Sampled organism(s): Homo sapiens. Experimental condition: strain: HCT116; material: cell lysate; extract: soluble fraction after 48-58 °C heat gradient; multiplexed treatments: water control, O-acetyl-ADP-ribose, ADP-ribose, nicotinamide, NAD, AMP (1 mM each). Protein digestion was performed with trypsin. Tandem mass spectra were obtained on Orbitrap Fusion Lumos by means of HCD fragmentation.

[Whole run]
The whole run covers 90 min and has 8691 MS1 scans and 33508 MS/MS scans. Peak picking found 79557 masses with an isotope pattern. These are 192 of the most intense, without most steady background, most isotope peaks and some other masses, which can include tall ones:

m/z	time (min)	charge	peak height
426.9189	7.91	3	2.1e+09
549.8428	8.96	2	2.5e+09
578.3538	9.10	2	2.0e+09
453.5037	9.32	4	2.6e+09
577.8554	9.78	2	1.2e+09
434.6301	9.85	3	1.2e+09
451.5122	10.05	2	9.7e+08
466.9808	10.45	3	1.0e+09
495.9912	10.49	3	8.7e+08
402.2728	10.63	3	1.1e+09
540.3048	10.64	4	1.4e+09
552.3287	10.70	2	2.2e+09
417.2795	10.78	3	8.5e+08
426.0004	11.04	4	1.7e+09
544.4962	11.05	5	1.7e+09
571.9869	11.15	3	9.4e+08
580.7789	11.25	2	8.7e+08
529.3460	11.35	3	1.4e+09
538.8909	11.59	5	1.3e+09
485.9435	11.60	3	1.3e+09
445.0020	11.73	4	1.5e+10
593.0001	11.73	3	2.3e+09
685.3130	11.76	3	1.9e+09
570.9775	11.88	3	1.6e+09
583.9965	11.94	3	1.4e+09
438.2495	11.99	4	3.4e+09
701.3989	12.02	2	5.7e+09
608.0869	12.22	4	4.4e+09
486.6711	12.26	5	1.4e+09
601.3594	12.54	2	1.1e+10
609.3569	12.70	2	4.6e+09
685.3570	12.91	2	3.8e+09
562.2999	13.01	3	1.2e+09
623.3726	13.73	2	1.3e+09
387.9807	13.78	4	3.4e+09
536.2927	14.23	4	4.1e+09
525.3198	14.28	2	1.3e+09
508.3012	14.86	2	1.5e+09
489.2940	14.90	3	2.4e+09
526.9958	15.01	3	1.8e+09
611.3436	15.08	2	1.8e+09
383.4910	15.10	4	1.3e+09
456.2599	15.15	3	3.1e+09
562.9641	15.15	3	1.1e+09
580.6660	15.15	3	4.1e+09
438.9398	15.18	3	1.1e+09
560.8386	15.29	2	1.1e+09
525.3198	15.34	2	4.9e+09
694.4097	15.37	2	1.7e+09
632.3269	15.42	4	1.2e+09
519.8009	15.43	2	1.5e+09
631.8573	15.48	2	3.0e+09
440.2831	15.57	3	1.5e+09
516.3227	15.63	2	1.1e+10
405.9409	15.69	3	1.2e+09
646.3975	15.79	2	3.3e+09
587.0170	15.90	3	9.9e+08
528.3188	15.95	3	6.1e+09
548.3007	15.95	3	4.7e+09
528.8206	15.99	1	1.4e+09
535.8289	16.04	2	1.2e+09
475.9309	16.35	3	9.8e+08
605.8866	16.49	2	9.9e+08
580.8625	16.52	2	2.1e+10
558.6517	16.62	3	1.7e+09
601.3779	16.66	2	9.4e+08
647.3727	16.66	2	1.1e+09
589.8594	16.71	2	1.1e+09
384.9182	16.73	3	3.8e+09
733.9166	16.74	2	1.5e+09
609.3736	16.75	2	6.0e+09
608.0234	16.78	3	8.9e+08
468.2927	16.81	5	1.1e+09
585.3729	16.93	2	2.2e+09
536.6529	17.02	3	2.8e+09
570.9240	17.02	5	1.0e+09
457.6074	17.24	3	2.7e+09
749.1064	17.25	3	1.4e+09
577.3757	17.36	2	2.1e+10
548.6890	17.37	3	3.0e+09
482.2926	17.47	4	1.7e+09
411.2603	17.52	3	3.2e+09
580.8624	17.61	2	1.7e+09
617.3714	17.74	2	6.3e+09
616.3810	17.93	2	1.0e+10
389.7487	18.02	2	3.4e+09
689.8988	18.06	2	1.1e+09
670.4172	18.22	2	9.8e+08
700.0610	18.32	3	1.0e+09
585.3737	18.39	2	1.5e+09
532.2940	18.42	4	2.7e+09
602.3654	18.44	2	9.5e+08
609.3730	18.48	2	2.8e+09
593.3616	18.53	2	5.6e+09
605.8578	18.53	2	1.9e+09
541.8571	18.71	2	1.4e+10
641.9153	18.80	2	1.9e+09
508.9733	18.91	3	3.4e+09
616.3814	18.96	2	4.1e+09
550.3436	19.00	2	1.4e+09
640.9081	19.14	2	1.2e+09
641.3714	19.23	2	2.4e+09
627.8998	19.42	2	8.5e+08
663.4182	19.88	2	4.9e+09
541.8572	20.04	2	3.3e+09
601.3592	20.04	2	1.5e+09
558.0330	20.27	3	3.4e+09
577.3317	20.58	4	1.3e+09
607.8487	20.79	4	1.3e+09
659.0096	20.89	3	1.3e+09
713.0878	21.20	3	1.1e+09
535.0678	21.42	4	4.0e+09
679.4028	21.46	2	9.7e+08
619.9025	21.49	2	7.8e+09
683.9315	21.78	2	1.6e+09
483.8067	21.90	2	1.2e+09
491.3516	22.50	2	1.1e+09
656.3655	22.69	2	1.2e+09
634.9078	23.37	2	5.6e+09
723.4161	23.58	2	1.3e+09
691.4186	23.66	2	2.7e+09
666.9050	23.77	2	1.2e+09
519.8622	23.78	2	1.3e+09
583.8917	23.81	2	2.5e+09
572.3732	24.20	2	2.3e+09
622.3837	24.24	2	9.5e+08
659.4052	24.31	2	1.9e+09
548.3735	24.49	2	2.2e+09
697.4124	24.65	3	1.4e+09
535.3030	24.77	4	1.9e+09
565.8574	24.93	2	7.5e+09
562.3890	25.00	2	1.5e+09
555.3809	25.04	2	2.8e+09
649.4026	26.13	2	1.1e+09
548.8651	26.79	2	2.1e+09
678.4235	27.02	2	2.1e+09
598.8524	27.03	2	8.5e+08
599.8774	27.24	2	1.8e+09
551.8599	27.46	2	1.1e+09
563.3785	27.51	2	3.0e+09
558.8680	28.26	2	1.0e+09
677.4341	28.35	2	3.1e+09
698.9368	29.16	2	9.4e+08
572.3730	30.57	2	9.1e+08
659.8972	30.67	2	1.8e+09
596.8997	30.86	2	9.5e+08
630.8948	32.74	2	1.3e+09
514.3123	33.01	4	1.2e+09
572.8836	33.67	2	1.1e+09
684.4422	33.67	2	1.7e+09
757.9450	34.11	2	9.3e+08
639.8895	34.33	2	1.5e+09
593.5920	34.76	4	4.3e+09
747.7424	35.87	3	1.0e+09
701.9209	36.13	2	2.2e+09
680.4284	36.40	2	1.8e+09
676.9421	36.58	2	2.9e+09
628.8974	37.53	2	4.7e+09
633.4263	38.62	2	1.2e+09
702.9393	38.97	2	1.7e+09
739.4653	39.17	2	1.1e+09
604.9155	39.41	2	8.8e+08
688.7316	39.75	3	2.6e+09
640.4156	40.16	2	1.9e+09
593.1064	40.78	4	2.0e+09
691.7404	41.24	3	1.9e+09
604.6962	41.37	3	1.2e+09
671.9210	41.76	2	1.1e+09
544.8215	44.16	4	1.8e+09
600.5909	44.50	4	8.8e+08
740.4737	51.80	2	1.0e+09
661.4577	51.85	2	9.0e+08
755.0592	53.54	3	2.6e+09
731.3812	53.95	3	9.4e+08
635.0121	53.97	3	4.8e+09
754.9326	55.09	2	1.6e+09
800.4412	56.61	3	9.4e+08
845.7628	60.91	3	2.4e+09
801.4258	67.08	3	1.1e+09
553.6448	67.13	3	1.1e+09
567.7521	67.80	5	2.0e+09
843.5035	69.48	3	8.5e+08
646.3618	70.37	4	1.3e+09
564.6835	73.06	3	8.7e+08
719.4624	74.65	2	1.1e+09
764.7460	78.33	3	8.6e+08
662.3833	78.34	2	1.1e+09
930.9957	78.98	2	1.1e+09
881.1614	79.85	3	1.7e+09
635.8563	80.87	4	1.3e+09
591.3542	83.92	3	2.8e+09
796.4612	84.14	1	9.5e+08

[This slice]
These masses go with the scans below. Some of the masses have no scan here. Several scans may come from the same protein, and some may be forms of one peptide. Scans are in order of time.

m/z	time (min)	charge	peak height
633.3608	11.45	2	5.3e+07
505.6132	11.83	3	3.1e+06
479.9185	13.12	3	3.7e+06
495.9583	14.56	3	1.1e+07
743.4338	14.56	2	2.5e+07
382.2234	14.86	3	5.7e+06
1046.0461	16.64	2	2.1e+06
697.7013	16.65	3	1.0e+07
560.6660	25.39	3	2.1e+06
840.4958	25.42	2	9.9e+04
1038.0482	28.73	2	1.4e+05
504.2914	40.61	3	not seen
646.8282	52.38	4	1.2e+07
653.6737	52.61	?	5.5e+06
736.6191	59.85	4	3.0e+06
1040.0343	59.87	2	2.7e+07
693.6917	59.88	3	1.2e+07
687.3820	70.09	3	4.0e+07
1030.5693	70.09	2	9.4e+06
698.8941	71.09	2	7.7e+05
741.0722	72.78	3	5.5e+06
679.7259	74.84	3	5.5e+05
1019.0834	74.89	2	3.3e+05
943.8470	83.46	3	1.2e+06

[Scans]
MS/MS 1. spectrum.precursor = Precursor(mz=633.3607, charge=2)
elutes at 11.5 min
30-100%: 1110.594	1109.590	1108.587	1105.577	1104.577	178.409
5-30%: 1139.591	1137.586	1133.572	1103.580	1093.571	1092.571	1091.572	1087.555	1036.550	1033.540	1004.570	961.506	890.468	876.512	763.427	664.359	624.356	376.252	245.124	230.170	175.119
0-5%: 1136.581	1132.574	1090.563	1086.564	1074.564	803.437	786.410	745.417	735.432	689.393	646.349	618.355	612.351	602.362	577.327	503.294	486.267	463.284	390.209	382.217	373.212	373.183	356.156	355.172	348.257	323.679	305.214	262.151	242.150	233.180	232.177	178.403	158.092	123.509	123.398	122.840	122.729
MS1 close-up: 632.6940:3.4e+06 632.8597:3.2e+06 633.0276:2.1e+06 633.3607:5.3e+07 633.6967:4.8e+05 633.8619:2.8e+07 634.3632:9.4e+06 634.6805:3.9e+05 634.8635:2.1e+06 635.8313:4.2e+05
Best match: [TMTpro]-ASNSVLQSR (0.99)
Source protein: Myocardin-related transcription factor B (MRTFB, Q9ULH7)
What each peak is: 158.09 -> y1-NH3, 175.12 -> y1, 245.12 -> y2-NH3, 262.15 -> y2, 305.21 -> tag ion, 348.26 -> a1, 373.18 -> y3-NH3, 376.25 -> b1, 390.21 -> y3, 463.28 -> b2, 486.27 -> y4-NH3, 503.29 -> y4, 577.33 -> b3, 602.36 -> y5, 624.36 -> precursor-H2O(2+), 646.35 -> b4-H2O, 664.36 -> b4, 689.39 -> y6, 735.43 -> a5, 745.42 -> b5-H2O, 763.43 -> b5, 786.41 -> y7-NH3, 803.44 -> y7, 876.51 -> b6, 890.47 -> y8, 1004.57 -> b7

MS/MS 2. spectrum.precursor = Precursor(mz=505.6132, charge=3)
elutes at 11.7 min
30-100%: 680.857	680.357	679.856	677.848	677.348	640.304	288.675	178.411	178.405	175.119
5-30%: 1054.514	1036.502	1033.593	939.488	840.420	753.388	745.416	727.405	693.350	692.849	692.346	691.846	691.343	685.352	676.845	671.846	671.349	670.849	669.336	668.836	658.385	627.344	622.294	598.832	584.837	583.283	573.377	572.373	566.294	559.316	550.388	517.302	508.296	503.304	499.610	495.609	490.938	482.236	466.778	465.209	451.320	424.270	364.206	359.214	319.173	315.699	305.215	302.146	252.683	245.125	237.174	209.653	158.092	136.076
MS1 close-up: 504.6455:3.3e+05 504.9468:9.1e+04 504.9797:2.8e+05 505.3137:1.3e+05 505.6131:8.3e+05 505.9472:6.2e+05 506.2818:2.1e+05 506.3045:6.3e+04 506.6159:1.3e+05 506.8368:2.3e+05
Best match: [TMTpro]-RDVSLGTYGSR (0.99)
Source protein: 182 kDa tankyrase-1-binding protein (TNKS1BP1, Q9C0C2)
What each peak is: 136.08 -> imm(Y), 158.09 -> y1-NH3, 175.12 -> y1, 245.13 -> y2-NH3, 288.68 -> b2(2+), 302.15 -> y3-NH3, 305.22 -> tag ion, 319.17 -> y3, 465.21 -> y4-NH3, 466.78 -> b6(2+), 482.24 -> y4, 499.61 -> precursor-H2O(3+), 508.30 -> b7-H2O(2+), 517.30 -> b7(2+), 559.32 -> b2-NH3, 583.28 -> y5, 598.83 -> b8(2+), 622.29 -> y6-H2O, 627.34 -> b9(2+), 640.30 -> y6, 658.39 -> b3-NH3, 745.42 -> b4-NH3, 753.39 -> y7, 840.42 -> y8, 939.49 -> y9, 1033.59 -> b7, 1036.50 -> y10-H2O, 1054.51 -> y10

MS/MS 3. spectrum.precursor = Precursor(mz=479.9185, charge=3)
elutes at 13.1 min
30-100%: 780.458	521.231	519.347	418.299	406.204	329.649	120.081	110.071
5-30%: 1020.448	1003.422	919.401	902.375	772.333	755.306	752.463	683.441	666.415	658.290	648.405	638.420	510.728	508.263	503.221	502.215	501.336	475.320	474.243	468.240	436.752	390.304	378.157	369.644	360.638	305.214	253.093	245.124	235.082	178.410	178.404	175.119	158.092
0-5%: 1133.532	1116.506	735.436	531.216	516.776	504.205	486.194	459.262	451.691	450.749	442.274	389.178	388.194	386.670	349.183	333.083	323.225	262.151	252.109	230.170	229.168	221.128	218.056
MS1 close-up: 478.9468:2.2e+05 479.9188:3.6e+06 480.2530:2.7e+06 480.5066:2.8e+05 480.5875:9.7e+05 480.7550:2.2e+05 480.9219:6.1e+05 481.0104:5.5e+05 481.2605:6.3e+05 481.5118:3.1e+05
Best match: [TMTpro]-LTFNHDGSSR (0.99)
Source protein: 182 kDa tankyrase-1-binding protein (TNKS1BP1, Q9C0C2)
What each peak is: 110.07 -> imm(H), 120.08 -> imm(F), 158.09 -> y1-NH3, 175.12 -> y1, 245.12 -> y2-NH3, 252.11 -> internal NH, 253.09 -> internal HD, 262.15 -> y2, 305.21 -> tag ion, 329.65 -> y6(2+), 349.18 -> y3, 378.16 -> y7-NH3(2+), 386.67 -> y7(2+), 388.19 -> y4-H2O, 389.18 -> y4-NH3, 390.30 -> a1, 406.20 -> y4, 418.30 -> b1, 450.75 -> b5-NH3(2+), 451.69 -> y8-NH3(2+), 459.26 -> b5(2+), 474.24 -> precursor-NH3(3+), 501.34 -> b2-H2O, 502.22 -> y9-NH3(2+), 503.22 -> y5-H2O, 504.21 -> y5-NH3, 508.26 -> b6-NH3(2+), 510.73 -> y9(2+), 516.78 -> b6(2+), 519.35 -> b2, 521.23 -> y5, 638.42 -> a3, 648.41 -> b3-H2O, 658.29 -> y6, 666.42 -> b3, 752.46 -> a4, 755.31 -> y7-NH3, 772.33 -> y7, 780.46 -> b4, 902.38 -> y8-NH3, 919.40 -> y8, 1003.42 -> y9-NH3, 1020.45 -> y9

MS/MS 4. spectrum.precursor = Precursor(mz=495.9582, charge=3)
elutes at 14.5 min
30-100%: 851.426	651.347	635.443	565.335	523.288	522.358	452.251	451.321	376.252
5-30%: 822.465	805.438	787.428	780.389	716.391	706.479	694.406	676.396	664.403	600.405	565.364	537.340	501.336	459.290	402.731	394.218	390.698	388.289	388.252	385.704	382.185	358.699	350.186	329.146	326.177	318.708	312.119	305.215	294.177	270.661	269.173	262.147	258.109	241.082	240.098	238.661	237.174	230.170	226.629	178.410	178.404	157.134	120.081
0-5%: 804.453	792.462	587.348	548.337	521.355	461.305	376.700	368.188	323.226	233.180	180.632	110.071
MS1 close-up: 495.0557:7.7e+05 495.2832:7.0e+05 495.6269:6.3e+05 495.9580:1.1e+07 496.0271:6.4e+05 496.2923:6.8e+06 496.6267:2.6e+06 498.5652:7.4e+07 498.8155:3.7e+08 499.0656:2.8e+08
Best match: [TMTpro]-AM[Oxidation]QEALAK[TMTpro] (0.99)
Source protein: Eukaryotic translation initiation factor 5B (EIF5B, O60841)
What each peak is: 305.22 -> tag ion, 329.15 -> internal QEA, 376.25 -> b1, 451.32 -> y1, 459.29 -> b2-CH4SO, 522.36 -> y2, 523.29 -> b2, 587.35 -> b3-CH4SO, 635.44 -> y3, 651.35 -> b3, 706.48 -> y4, 716.39 -> b4-CH4SO, 780.39 -> b4, 787.43 -> b5-CH4SO, 851.43 -> b5

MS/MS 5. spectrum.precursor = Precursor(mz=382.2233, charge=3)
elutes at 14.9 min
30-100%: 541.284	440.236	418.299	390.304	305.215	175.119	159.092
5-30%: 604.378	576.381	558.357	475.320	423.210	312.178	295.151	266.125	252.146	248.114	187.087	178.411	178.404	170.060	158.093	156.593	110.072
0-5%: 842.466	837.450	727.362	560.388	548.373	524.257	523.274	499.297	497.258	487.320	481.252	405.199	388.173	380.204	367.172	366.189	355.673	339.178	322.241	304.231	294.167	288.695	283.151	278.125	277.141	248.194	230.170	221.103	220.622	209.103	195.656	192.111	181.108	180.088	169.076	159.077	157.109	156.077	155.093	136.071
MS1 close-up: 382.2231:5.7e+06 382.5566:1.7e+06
Best match: [TMTpro]-LWTGAHR (0.99)
Source protein: Lipase maturation factor 2 (LMF2, Q9BU23)
What each peak is: 110.07 -> imm(H), 156.59 -> y2(2+), 157.11 -> y1-H2O, 158.09 -> y1-NH3, 159.08 -> internal TG, 159.09 -> imm(W), 175.12 -> y1, 181.11 -> internal AH-CO, 192.11 -> y3(2+), 209.10 -> internal AH, 220.62 -> y4(2+), 266.13 -> internal GAH, 294.17 -> y2-H2O, 295.15 -> y2-NH3, 305.22 -> tag ion, 312.18 -> y2, 355.67 -> y6-NH3(2+), 366.19 -> y3-NH3, 367.17 -> internal TGAH, 390.30 -> a1, 418.30 -> b1, 423.21 -> y4-NH3, 440.24 -> y4, 523.27 -> y5-H2O, 524.26 -> y5-NH3, 541.28 -> y5, 576.38 -> a2, 604.38 -> b2, 727.36 -> y6

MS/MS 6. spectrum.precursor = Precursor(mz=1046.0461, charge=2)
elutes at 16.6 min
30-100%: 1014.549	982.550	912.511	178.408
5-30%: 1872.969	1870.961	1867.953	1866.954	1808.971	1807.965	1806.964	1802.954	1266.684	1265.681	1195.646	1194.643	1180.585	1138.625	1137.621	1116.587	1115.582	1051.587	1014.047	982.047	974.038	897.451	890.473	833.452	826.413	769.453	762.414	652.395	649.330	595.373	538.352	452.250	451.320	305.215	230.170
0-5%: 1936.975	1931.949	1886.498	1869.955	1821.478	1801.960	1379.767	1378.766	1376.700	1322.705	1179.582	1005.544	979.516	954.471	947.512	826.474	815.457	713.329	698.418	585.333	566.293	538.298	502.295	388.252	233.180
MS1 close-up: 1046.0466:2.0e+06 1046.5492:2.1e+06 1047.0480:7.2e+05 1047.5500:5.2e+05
Best match: [TMTpro]-M[Oxidation]NM[Oxidation]LAGPQPYGGSK[TMTpro] (0.99)
Source protein: 182 kDa tankyrase-1-binding protein (TNKS1BP1, Q9C0C2)
What each peak is: 305.22 -> tag ion, 451.32 -> y1, 452.25 -> b1, 502.30 -> b2-CH4SO, 538.30 -> a2, 538.35 -> y2, 566.29 -> b2, 595.37 -> y3, 649.33 -> b3-CH4SO, 652.40 -> y4, 713.33 -> b3, 762.41 -> b4-CH4SO, 815.46 -> y5, 826.41 -> b4, 833.45 -> b5-CH4SO, 890.47 -> b6-CH4SO, 897.45 -> b5, 912.51 -> y6, 954.47 -> b6, 1014.05 -> precursor-CH4SO(2+), 1115.58 -> b8-CH4SO, 1116.59 -> b8-CH4SO M+1, 1137.62 -> y8, 1138.63 -> y8 M+1, 1179.58 -> b8, 1180.59 -> b8 M+1, 1194.64 -> y9, 1195.65 -> y9 M+1, 1265.68 -> y10, 1266.68 -> y10 M+1, 1378.77 -> y11, 1379.77 -> y11 M+1

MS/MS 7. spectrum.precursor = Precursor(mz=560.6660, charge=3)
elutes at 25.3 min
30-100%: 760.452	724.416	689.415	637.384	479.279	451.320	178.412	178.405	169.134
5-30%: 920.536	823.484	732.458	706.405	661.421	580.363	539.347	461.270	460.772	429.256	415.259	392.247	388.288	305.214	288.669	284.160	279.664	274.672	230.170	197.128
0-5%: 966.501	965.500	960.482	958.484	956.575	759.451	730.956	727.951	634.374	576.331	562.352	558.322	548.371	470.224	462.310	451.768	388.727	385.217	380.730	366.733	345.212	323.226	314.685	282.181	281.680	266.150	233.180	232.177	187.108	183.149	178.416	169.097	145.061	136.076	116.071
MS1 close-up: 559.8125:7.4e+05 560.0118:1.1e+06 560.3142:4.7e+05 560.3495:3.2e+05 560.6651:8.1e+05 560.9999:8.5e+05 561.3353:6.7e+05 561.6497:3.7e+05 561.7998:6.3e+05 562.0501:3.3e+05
Best match: [TMTpro]-SSPLAPVSGEK[TMTpro] (0.99)
Source protein: Lipase maturation factor 2 (LMF2, Q9BU23)
What each peak is: 145.06 -> internal SG, 169.10 -> internal AP, 169.13 -> internal PV-CO, 187.11 -> internal VS, 197.13 -> internal PV, 266.15 -> internal PVS-H2O, 281.68 -> y2-H2O(2+), 282.18 -> internal PLA, 284.16 -> internal PVS, 305.21 -> tag ion, 392.25 -> b1, 451.32 -> y1, 451.77 -> y6-H2O(2+), 460.77 -> y6(2+), 461.27 -> b2-H2O, 470.22 -> internal PVSGE, 479.28 -> b2, 558.32 -> b3-H2O, 562.35 -> y2-H2O, 576.33 -> b3, 580.36 -> y2, 637.38 -> y3, 661.42 -> a4, 689.42 -> b4, 706.41 -> y4-H2O, 724.42 -> y4, 732.46 -> a5, 760.45 -> b5, 823.48 -> y5, 920.54 -> y6, 956.58 -> b7

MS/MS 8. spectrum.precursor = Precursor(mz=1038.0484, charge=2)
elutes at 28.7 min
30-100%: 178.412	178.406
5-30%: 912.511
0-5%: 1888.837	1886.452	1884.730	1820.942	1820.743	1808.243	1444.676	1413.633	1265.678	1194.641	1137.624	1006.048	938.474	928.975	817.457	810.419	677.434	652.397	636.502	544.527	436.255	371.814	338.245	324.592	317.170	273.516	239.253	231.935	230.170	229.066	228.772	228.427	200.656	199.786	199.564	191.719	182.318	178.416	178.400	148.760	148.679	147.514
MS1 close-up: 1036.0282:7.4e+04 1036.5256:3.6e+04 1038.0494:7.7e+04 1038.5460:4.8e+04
Compared with scan 6, the neutral mass is about 16.00 Da lighter. Recurring here: scan 6's y4, y6, y8, y9 and y10. Shifted by that mass: scan 6's b1 to 436.26, b4 to 810.42, b6 to 938.47.
Best match: [TMTpro]-MNM[Oxidation]LAGPQPYGGSK[TMTpro] (0.85) / [TMTpro]-M[Oxidation]NMLAGPQPYGGSK[TMTpro] (0.05)
The doubt is over which residue is modified.
Source protein: 182 kDa tankyrase-1-binding protein (TNKS1BP1, Q9C0C2)
What each peak is for the leading candidate: 436.26 -> b1, 652.40 -> y4, 810.42 -> b4, 817.46 -> b5-CH4SO, 912.51 -> y6, 938.47 -> b6, 1006.05 -> precursor-CH4SO(2+), 1137.62 -> y8, 1194.64 -> y9, 1265.68 -> y10

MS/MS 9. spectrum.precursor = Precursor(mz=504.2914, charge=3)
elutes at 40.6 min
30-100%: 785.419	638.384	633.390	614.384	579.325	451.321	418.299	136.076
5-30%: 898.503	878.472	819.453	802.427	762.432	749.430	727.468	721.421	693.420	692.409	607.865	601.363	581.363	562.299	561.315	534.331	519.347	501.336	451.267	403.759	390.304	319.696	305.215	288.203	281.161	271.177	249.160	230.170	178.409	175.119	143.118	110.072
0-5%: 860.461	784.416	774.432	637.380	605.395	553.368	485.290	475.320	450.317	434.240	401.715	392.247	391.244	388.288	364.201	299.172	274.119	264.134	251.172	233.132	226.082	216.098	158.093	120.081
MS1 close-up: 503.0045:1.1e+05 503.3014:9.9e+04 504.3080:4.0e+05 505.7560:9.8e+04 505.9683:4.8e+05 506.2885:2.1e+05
Best match: [TMTpro]-LTNEGIQYLR (0.99)
Source protein: Small ribosomal subunit protein eS10 (RPS10, P46783)
What each peak is: 136.08 -> imm(Y), 158.09 -> y1-NH3, 175.12 -> y1, 216.10 -> internal TN, 271.18 -> y2-NH3, 288.20 -> y2, 299.17 -> internal GIQ, 305.22 -> tag ion, 390.30 -> a1, 418.30 -> b1, 434.24 -> y3-NH3, 451.27 -> y3, 501.34 -> b2-H2O, 519.35 -> b2, 561.32 -> y4-H2O, 562.30 -> y4-NH3, 579.33 -> y4, 605.40 -> a3, 633.39 -> b3, 692.41 -> y5, 749.43 -> y6, 762.43 -> b4, 802.43 -> b5-NH3, 819.45 -> b5, 860.46 -> y7-H2O, 878.47 -> y7

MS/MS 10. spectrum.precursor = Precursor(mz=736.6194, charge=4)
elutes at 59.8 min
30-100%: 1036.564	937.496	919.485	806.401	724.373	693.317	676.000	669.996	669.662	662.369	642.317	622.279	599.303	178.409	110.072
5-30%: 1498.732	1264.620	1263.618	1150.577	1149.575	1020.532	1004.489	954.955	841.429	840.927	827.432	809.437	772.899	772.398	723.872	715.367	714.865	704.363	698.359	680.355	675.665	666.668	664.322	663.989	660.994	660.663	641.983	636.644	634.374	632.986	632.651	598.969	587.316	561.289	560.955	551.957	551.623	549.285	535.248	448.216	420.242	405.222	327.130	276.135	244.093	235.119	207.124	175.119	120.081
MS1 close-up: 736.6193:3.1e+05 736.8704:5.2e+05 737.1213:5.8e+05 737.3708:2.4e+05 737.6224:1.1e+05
Best match: [TMTpro]-DEIFQVHWSPHNETILASSGTDR (0.99)
Source protein: Histone-binding protein RBBP7 (RBBP7, Q16576)
What each peak is: 110.07 -> imm(H), 120.08 -> imm(F), 175.12 -> y1, 207.12 -> internal PH-CO, 235.12 -> internal PH, 244.09 -> internal NE, 276.14 -> internal FQ, 420.24 -> b1, 448.22 -> y4, 535.25 -> y5, 549.29 -> b2, 560.96 -> b11(3+), 561.29 -> b11(3+) M+1, 587.32 -> b7(2+), 598.97 -> b12(3+), 622.28 -> y6, 634.37 -> a3, 636.64 -> y17(3+), 641.98 -> b13(3+), 642.32 -> b13(3+) M+1, 662.37 -> b3, 669.66 -> y18(3+), 675.67 -> b14(3+), 680.36 -> b8(2+), 693.32 -> y7, 714.87 -> b9-H2O(2+), 715.37 -> b9-H2O(2+) M+1, 723.87 -> b9(2+), 724.37 -> b9(2+) M+1, 772.40 -> b10(2+), 772.90 -> b10(2+) M+1, 806.40 -> y8, 809.44 -> b4, 840.93 -> b11(2+), 841.43 -> b11(2+) M+1, 919.49 -> y9, 937.50 -> b5, 1004.49 -> b14-NH3(2+), 1020.53 -> y10, 1036.56 -> b6, 1149.58 -> y11, 1150.58 -> y11 M+1, 1263.62 -> y12, 1264.62 -> y12 M+1

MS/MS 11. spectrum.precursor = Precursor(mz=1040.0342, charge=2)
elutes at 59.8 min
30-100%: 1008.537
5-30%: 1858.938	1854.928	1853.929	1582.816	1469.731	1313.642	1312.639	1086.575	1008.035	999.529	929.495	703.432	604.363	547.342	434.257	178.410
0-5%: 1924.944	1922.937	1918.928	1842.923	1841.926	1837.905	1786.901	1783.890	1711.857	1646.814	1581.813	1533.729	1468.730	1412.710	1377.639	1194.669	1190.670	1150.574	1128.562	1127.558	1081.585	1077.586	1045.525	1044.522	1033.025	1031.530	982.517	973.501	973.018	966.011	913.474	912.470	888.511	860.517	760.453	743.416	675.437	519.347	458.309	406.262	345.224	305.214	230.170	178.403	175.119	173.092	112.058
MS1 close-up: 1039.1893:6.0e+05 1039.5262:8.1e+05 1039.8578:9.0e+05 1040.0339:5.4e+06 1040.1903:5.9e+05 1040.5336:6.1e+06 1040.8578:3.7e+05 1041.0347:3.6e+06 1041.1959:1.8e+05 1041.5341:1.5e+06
Best match: [TMTpro]-ELGVGQM[Oxidation]DWGNNLGLR (0.99)
Source protein: 182 kDa tankyrase-1-binding protein (TNKS1BP1, Q9C0C2)
What each peak is: 175.12 -> y1, 305.21 -> tag ion, 345.22 -> y3, 406.26 -> a1, 434.26 -> b1, 458.31 -> y4, 519.35 -> a2, 547.34 -> b2, 604.36 -> b3, 675.44 -> a4, 703.43 -> b4, 743.42 -> y7, 760.45 -> b5, 860.52 -> a6, 888.51 -> b6, 912.47 -> y8-NH3, 913.47 -> y8-NH3 M+1, 929.50 -> y8, 1008.04 -> precursor-CH4SO(2+), 1031.53 -> precursor-NH3(2+), 1044.52 -> y9, 1045.53 -> y9 M+1, 1086.58 -> b8-CH4SO, 1127.56 -> y10-CH4SO, 1128.56 -> y10-CH4SO M+1, 1150.57 -> b8, 1312.64 -> y12-CH4SO, 1468.73 -> y14-CH4SO, 1581.81 -> y15-CH4SO

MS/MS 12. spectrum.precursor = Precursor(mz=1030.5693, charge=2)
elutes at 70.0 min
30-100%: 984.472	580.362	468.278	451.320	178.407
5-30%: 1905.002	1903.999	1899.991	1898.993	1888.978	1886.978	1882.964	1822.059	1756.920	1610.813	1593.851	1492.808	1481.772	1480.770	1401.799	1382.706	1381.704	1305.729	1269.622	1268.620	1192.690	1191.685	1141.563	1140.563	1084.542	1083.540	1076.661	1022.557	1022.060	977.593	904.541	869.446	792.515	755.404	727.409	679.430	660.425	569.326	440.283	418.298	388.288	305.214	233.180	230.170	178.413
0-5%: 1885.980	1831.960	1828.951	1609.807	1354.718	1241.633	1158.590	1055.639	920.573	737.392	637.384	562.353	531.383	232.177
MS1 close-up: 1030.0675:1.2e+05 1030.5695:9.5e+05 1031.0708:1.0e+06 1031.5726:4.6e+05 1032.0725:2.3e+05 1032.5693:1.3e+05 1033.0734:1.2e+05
Best match: [TMTpro]-YTWNDVGQLVEK[TMTpro] (0.99)
Source protein: Glycogen debranching enzyme (AGL, P35573)
What each peak is: 305.21 -> tag ion, 440.28 -> a1, 451.32 -> y1, 468.28 -> b1, 562.35 -> y2-H2O, 569.33 -> b2, 580.36 -> y2, 679.43 -> y3, 727.41 -> a3, 737.39 -> b3-H2O, 755.40 -> b3, 792.52 -> y4, 869.45 -> b4, 920.57 -> y5, 977.59 -> y6, 984.47 -> b5, 1022.06 -> precursor-NH3(2+), 1022.56 -> precursor-NH3(2+) M+1, 1076.66 -> y7, 1083.54 -> b6, 1084.54 -> b6 M+1, 1140.56 -> b7, 1141.56 -> b7 M+1, 1191.69 -> y8, 1192.69 -> y8 M+1, 1268.62 -> b8, 1305.73 -> y9, 1381.70 -> b9, 1480.77 -> b10, 1609.81 -> b11

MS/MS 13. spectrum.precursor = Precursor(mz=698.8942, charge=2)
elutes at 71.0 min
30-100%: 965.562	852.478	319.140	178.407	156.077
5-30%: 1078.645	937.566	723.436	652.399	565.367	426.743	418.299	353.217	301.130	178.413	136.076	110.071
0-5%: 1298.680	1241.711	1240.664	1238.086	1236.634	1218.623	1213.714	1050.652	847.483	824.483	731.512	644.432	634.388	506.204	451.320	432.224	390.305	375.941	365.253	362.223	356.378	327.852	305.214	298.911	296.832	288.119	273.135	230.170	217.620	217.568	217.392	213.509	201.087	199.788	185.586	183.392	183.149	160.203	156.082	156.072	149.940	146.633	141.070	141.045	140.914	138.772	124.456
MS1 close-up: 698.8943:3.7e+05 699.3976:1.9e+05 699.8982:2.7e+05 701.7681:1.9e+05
Best match: [TMTpro]-IFSAEIIYH (0.99)
Source protein: Eukaryotic translation initiation factor 5B (EIF5B, O60841)
What each peak is: 110.07 -> imm(H), 136.08 -> imm(Y), 156.08 -> y1, 201.09 -> internal AE, 288.12 -> internal SAE, 301.13 -> y2-H2O, 305.21 -> tag ion, 319.14 -> y2, 390.31 -> a1, 418.30 -> b1, 432.22 -> y3, 565.37 -> b2, 634.39 -> b3-H2O, 652.40 -> b3, 723.44 -> b4, 824.48 -> a5, 852.48 -> b5, 937.57 -> a6, 965.56 -> b6, 1050.65 -> a7, 1078.65 -> b7, 1213.71 -> a8, 1241.71 -> b8

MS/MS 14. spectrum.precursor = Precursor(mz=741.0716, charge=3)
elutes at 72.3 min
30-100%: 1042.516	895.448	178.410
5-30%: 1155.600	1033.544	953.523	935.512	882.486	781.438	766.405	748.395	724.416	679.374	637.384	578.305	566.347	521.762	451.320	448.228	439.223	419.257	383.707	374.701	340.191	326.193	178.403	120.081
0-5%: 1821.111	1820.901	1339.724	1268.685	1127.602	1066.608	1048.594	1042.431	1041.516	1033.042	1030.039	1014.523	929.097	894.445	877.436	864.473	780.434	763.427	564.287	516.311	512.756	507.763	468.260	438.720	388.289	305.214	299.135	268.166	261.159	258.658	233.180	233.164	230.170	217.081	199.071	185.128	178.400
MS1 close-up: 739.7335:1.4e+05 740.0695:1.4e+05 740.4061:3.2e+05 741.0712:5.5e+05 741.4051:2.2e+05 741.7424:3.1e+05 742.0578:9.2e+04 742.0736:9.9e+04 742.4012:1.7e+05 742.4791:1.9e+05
Best match: [TMTpro]-NPYSEFILATGSADK[TMTpro] (0.99)
Source protein: Histone-binding protein RBBP7 (RBBP7, Q16576) (or a close relative)
What each peak is: 120.08 -> imm(F), 185.13 -> internal LA, 199.07 -> internal SE-H2O, 217.08 -> internal SE, 233.16 -> internal FI-CO, 261.16 -> internal FI, 305.21 -> tag ion, 419.26 -> b1, 451.32 -> y1, 468.26 -> y7-H2O(2+), 516.31 -> b2, 566.35 -> y2, 637.38 -> y3, 679.37 -> b3, 724.42 -> y4, 748.40 -> b4-H2O, 763.43 -> y5-H2O, 766.41 -> b4, 781.44 -> y5, 864.47 -> y6-H2O, 877.44 -> b5-H2O, 882.49 -> y6, 895.45 -> b5, 935.51 -> y7-H2O, 953.52 -> y7, 1014.52 -> a6, 1042.52 -> b6, 1048.59 -> y8-H2O, 1066.61 -> y8, 1127.60 -> a7, 1155.60 -> b7, 1268.69 -> b8, 1339.72 -> b9

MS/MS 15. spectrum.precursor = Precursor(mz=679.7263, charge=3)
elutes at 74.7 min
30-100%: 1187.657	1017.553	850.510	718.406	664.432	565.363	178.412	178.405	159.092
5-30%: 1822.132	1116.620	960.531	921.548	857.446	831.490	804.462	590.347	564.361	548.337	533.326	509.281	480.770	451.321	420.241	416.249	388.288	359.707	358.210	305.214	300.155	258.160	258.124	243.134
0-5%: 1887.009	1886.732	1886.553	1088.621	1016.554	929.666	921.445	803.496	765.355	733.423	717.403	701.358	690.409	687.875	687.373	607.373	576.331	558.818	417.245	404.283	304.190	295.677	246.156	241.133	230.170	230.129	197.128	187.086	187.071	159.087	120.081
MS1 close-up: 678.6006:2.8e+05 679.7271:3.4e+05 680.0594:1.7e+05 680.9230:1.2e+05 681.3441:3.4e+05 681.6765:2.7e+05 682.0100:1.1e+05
Best match: [TMTpro]-DLGQLEGVAWVNK[TMTpro] (0.99)
Source protein: Interferon regulatory factor 3 (IRF3, Q14653)
What each peak is: 159.09 -> imm(W), 187.07 -> internal EG, 230.13 -> internal AW-CO, 243.13 -> internal LE, 258.12 -> internal AW, 300.16 -> internal LEG, 305.21 -> tag ion, 417.25 -> y4-NH3(2+), 420.24 -> b1, 451.32 -> y1, 533.33 -> b2, 548.34 -> y2-NH3, 565.36 -> y2, 590.35 -> b3, 664.43 -> y3, 690.41 -> a4, 718.41 -> b4, 803.50 -> a5, 831.49 -> b5, 850.51 -> y4, 921.55 -> y5, 960.53 -> b6, 1017.55 -> b7, 1088.62 -> a8, 1116.62 -> b8, 1187.66 -> b9

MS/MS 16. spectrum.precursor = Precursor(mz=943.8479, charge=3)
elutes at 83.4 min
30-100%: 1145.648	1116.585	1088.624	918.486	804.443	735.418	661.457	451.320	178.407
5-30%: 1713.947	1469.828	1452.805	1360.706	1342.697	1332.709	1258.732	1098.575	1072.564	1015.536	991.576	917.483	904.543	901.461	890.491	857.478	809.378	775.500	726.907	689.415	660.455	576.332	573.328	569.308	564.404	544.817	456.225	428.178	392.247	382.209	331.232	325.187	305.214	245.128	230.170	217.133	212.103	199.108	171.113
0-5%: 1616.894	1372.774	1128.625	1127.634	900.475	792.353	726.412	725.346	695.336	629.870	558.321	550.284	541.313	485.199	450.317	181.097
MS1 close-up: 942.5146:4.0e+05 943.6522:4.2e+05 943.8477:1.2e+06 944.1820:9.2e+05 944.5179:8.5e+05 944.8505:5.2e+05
Best match: [TMTpro]-SPSLDNPTPFPNLGPSENPLK[TMTpro] (0.99)
Source protein: Interferon regulatory factor 3 (IRF3, Q14653)
What each peak is: 171.11 -> internal LG, 181.10 -> internal PT-H2O, 199.11 -> internal PT, 212.10 -> internal NP, 217.13 -> internal PF-CO, 245.13 -> internal PF, 305.21 -> tag ion, 325.19 -> internal PNL, 331.23 -> y3(2+), 382.21 -> internal PNLG, 392.25 -> b1, 428.18 -> internal DNPT, 451.32 -> y1, 456.23 -> internal PFPN, 544.82 -> y7(2+), 558.32 -> b3-H2O, 564.40 -> y2, 569.31 -> internal PFPNL, 573.33 -> y8(2+), 576.33 -> b3, 629.87 -> y9(2+), 661.46 -> y3, 689.42 -> b4, 726.41 -> y11-H2O(2+), 726.91 -> y11-NH3(2+), 735.42 -> y11(2+), 775.50 -> y4, 804.44 -> b5, 857.48 -> y13(2+), 890.49 -> a6, 900.48 -> b6-H2O, 901.46 -> b6-NH3, 904.54 -> y5, 918.49 -> b6, 991.58 -> y6, 1015.54 -> b7, 1088.62 -> y7, 1098.58 -> b8-H2O, 1116.59 -> b8, 1127.63 -> y8-H2O, 1128.63 -> y8-NH3, 1145.65 -> y8, 1258.73 -> y9, 1332.71 -> a10, 1342.70 -> b10-H2O, 1360.71 -> b10, 1372.77 -> y10, 1452.81 -> y11-NH3, 1469.83 -> y11, 1616.89 -> y12, 1713.95 -> y13

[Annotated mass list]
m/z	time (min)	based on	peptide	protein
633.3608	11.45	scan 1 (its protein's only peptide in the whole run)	[TMTpro]-ASNSVLQSR	MRTFB (rests on one peptide)
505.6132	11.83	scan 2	[TMTpro]-RDVSLGTYGSR	TNKS1BP1
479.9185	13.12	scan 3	[TMTpro]-LTFNHDGSSR	TNKS1BP1
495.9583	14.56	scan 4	[TMTpro]-AM[Oxidation]QEALAK[TMTpro]	EIF5B
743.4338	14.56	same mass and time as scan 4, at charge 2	[TMTpro]-AM[Oxidation]QEALAK[TMTpro]	EIF5B
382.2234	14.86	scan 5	[TMTpro]-LWTGAHR	LMF2
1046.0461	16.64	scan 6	[TMTpro]-M[Oxidation]NM[Oxidation]LAGPQPYGGSK[TMTpro]	TNKS1BP1
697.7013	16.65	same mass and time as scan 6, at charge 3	[TMTpro]-M[Oxidation]NM[Oxidation]LAGPQPYGGSK[TMTpro]	TNKS1BP1
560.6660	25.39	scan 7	[TMTpro]-SSPLAPVSGEK[TMTpro]	LMF2
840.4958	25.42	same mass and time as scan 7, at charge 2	[TMTpro]-SSPLAPVSGEK[TMTpro]	LMF2
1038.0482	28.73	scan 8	[TMTpro]-MNM[Oxidation]LAGPQPYGGSK[TMTpro] (site uncertain)	TNKS1BP1
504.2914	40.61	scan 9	[TMTpro]-LTNEGIQYLR	RPS10
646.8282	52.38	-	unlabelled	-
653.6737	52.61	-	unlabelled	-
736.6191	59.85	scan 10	[TMTpro]-DEIFQVHWSPHNETILASSGTDR	RBBP7
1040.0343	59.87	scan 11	[TMTpro]-ELGVGQM[Oxidation]DWGNNLGLR	TNKS1BP1
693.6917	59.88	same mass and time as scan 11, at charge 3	[TMTpro]-ELGVGQM[Oxidation]DWGNNLGLR	TNKS1BP1
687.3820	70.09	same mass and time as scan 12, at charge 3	[TMTpro]-YTWNDVGQLVEK[TMTpro]	AGL
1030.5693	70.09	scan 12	[TMTpro]-YTWNDVGQLVEK[TMTpro]	AGL
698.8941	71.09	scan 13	[TMTpro]-IFSAEIIYH	EIF5B
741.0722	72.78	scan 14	[TMTpro]-NPYSEFILATGSADK[TMTpro]	RBBP7 (or a close relative)
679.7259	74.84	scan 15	[TMTpro]-DLGQLEGVAWVNK[TMTpro]	IRF3
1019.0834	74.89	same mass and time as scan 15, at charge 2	[TMTpro]-DLGQLEGVAWVNK[TMTpro]	IRF3
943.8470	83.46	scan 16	[TMTpro]-SPSLDNPTPFPNLGPSENPLK[TMTpro]	IRF3

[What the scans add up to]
- Scans 2, 3, 6, 8 and 11: 4 peptides of 182 kDa tankyrase-1-binding protein (TNKS1BP1, Q9C0C2). These scans cover residues 81-94, 187-196, 933-943 and 1303-1318 of its 1729 residues.
- Scans 4 and 13: 2 peptides of Eukaryotic translation initiation factor 5B (EIF5B, O60841). These scans cover residues 343-350 and 1056-1064 of its 1220 residues.
- Scans 5 and 7: 2 peptides of Lipase maturation factor 2 (LMF2, Q9BU23). These scans cover residues 432-438 and 663-673 of its 707 residues.
- Scans 10 and 14: 2 peptides of Histone-binding protein RBBP7 (RBBP7, Q16576). These scans cover residues 281-295 and 317-339 of its 425 residues. 1 of the peptides could also come from a close relative.
- Scans 15 and 16: 2 peptides of Interferon regulatory factor 3 (IRF3, Q14653). These scans cover residues 17-29 and 173-193 of its 427 residues.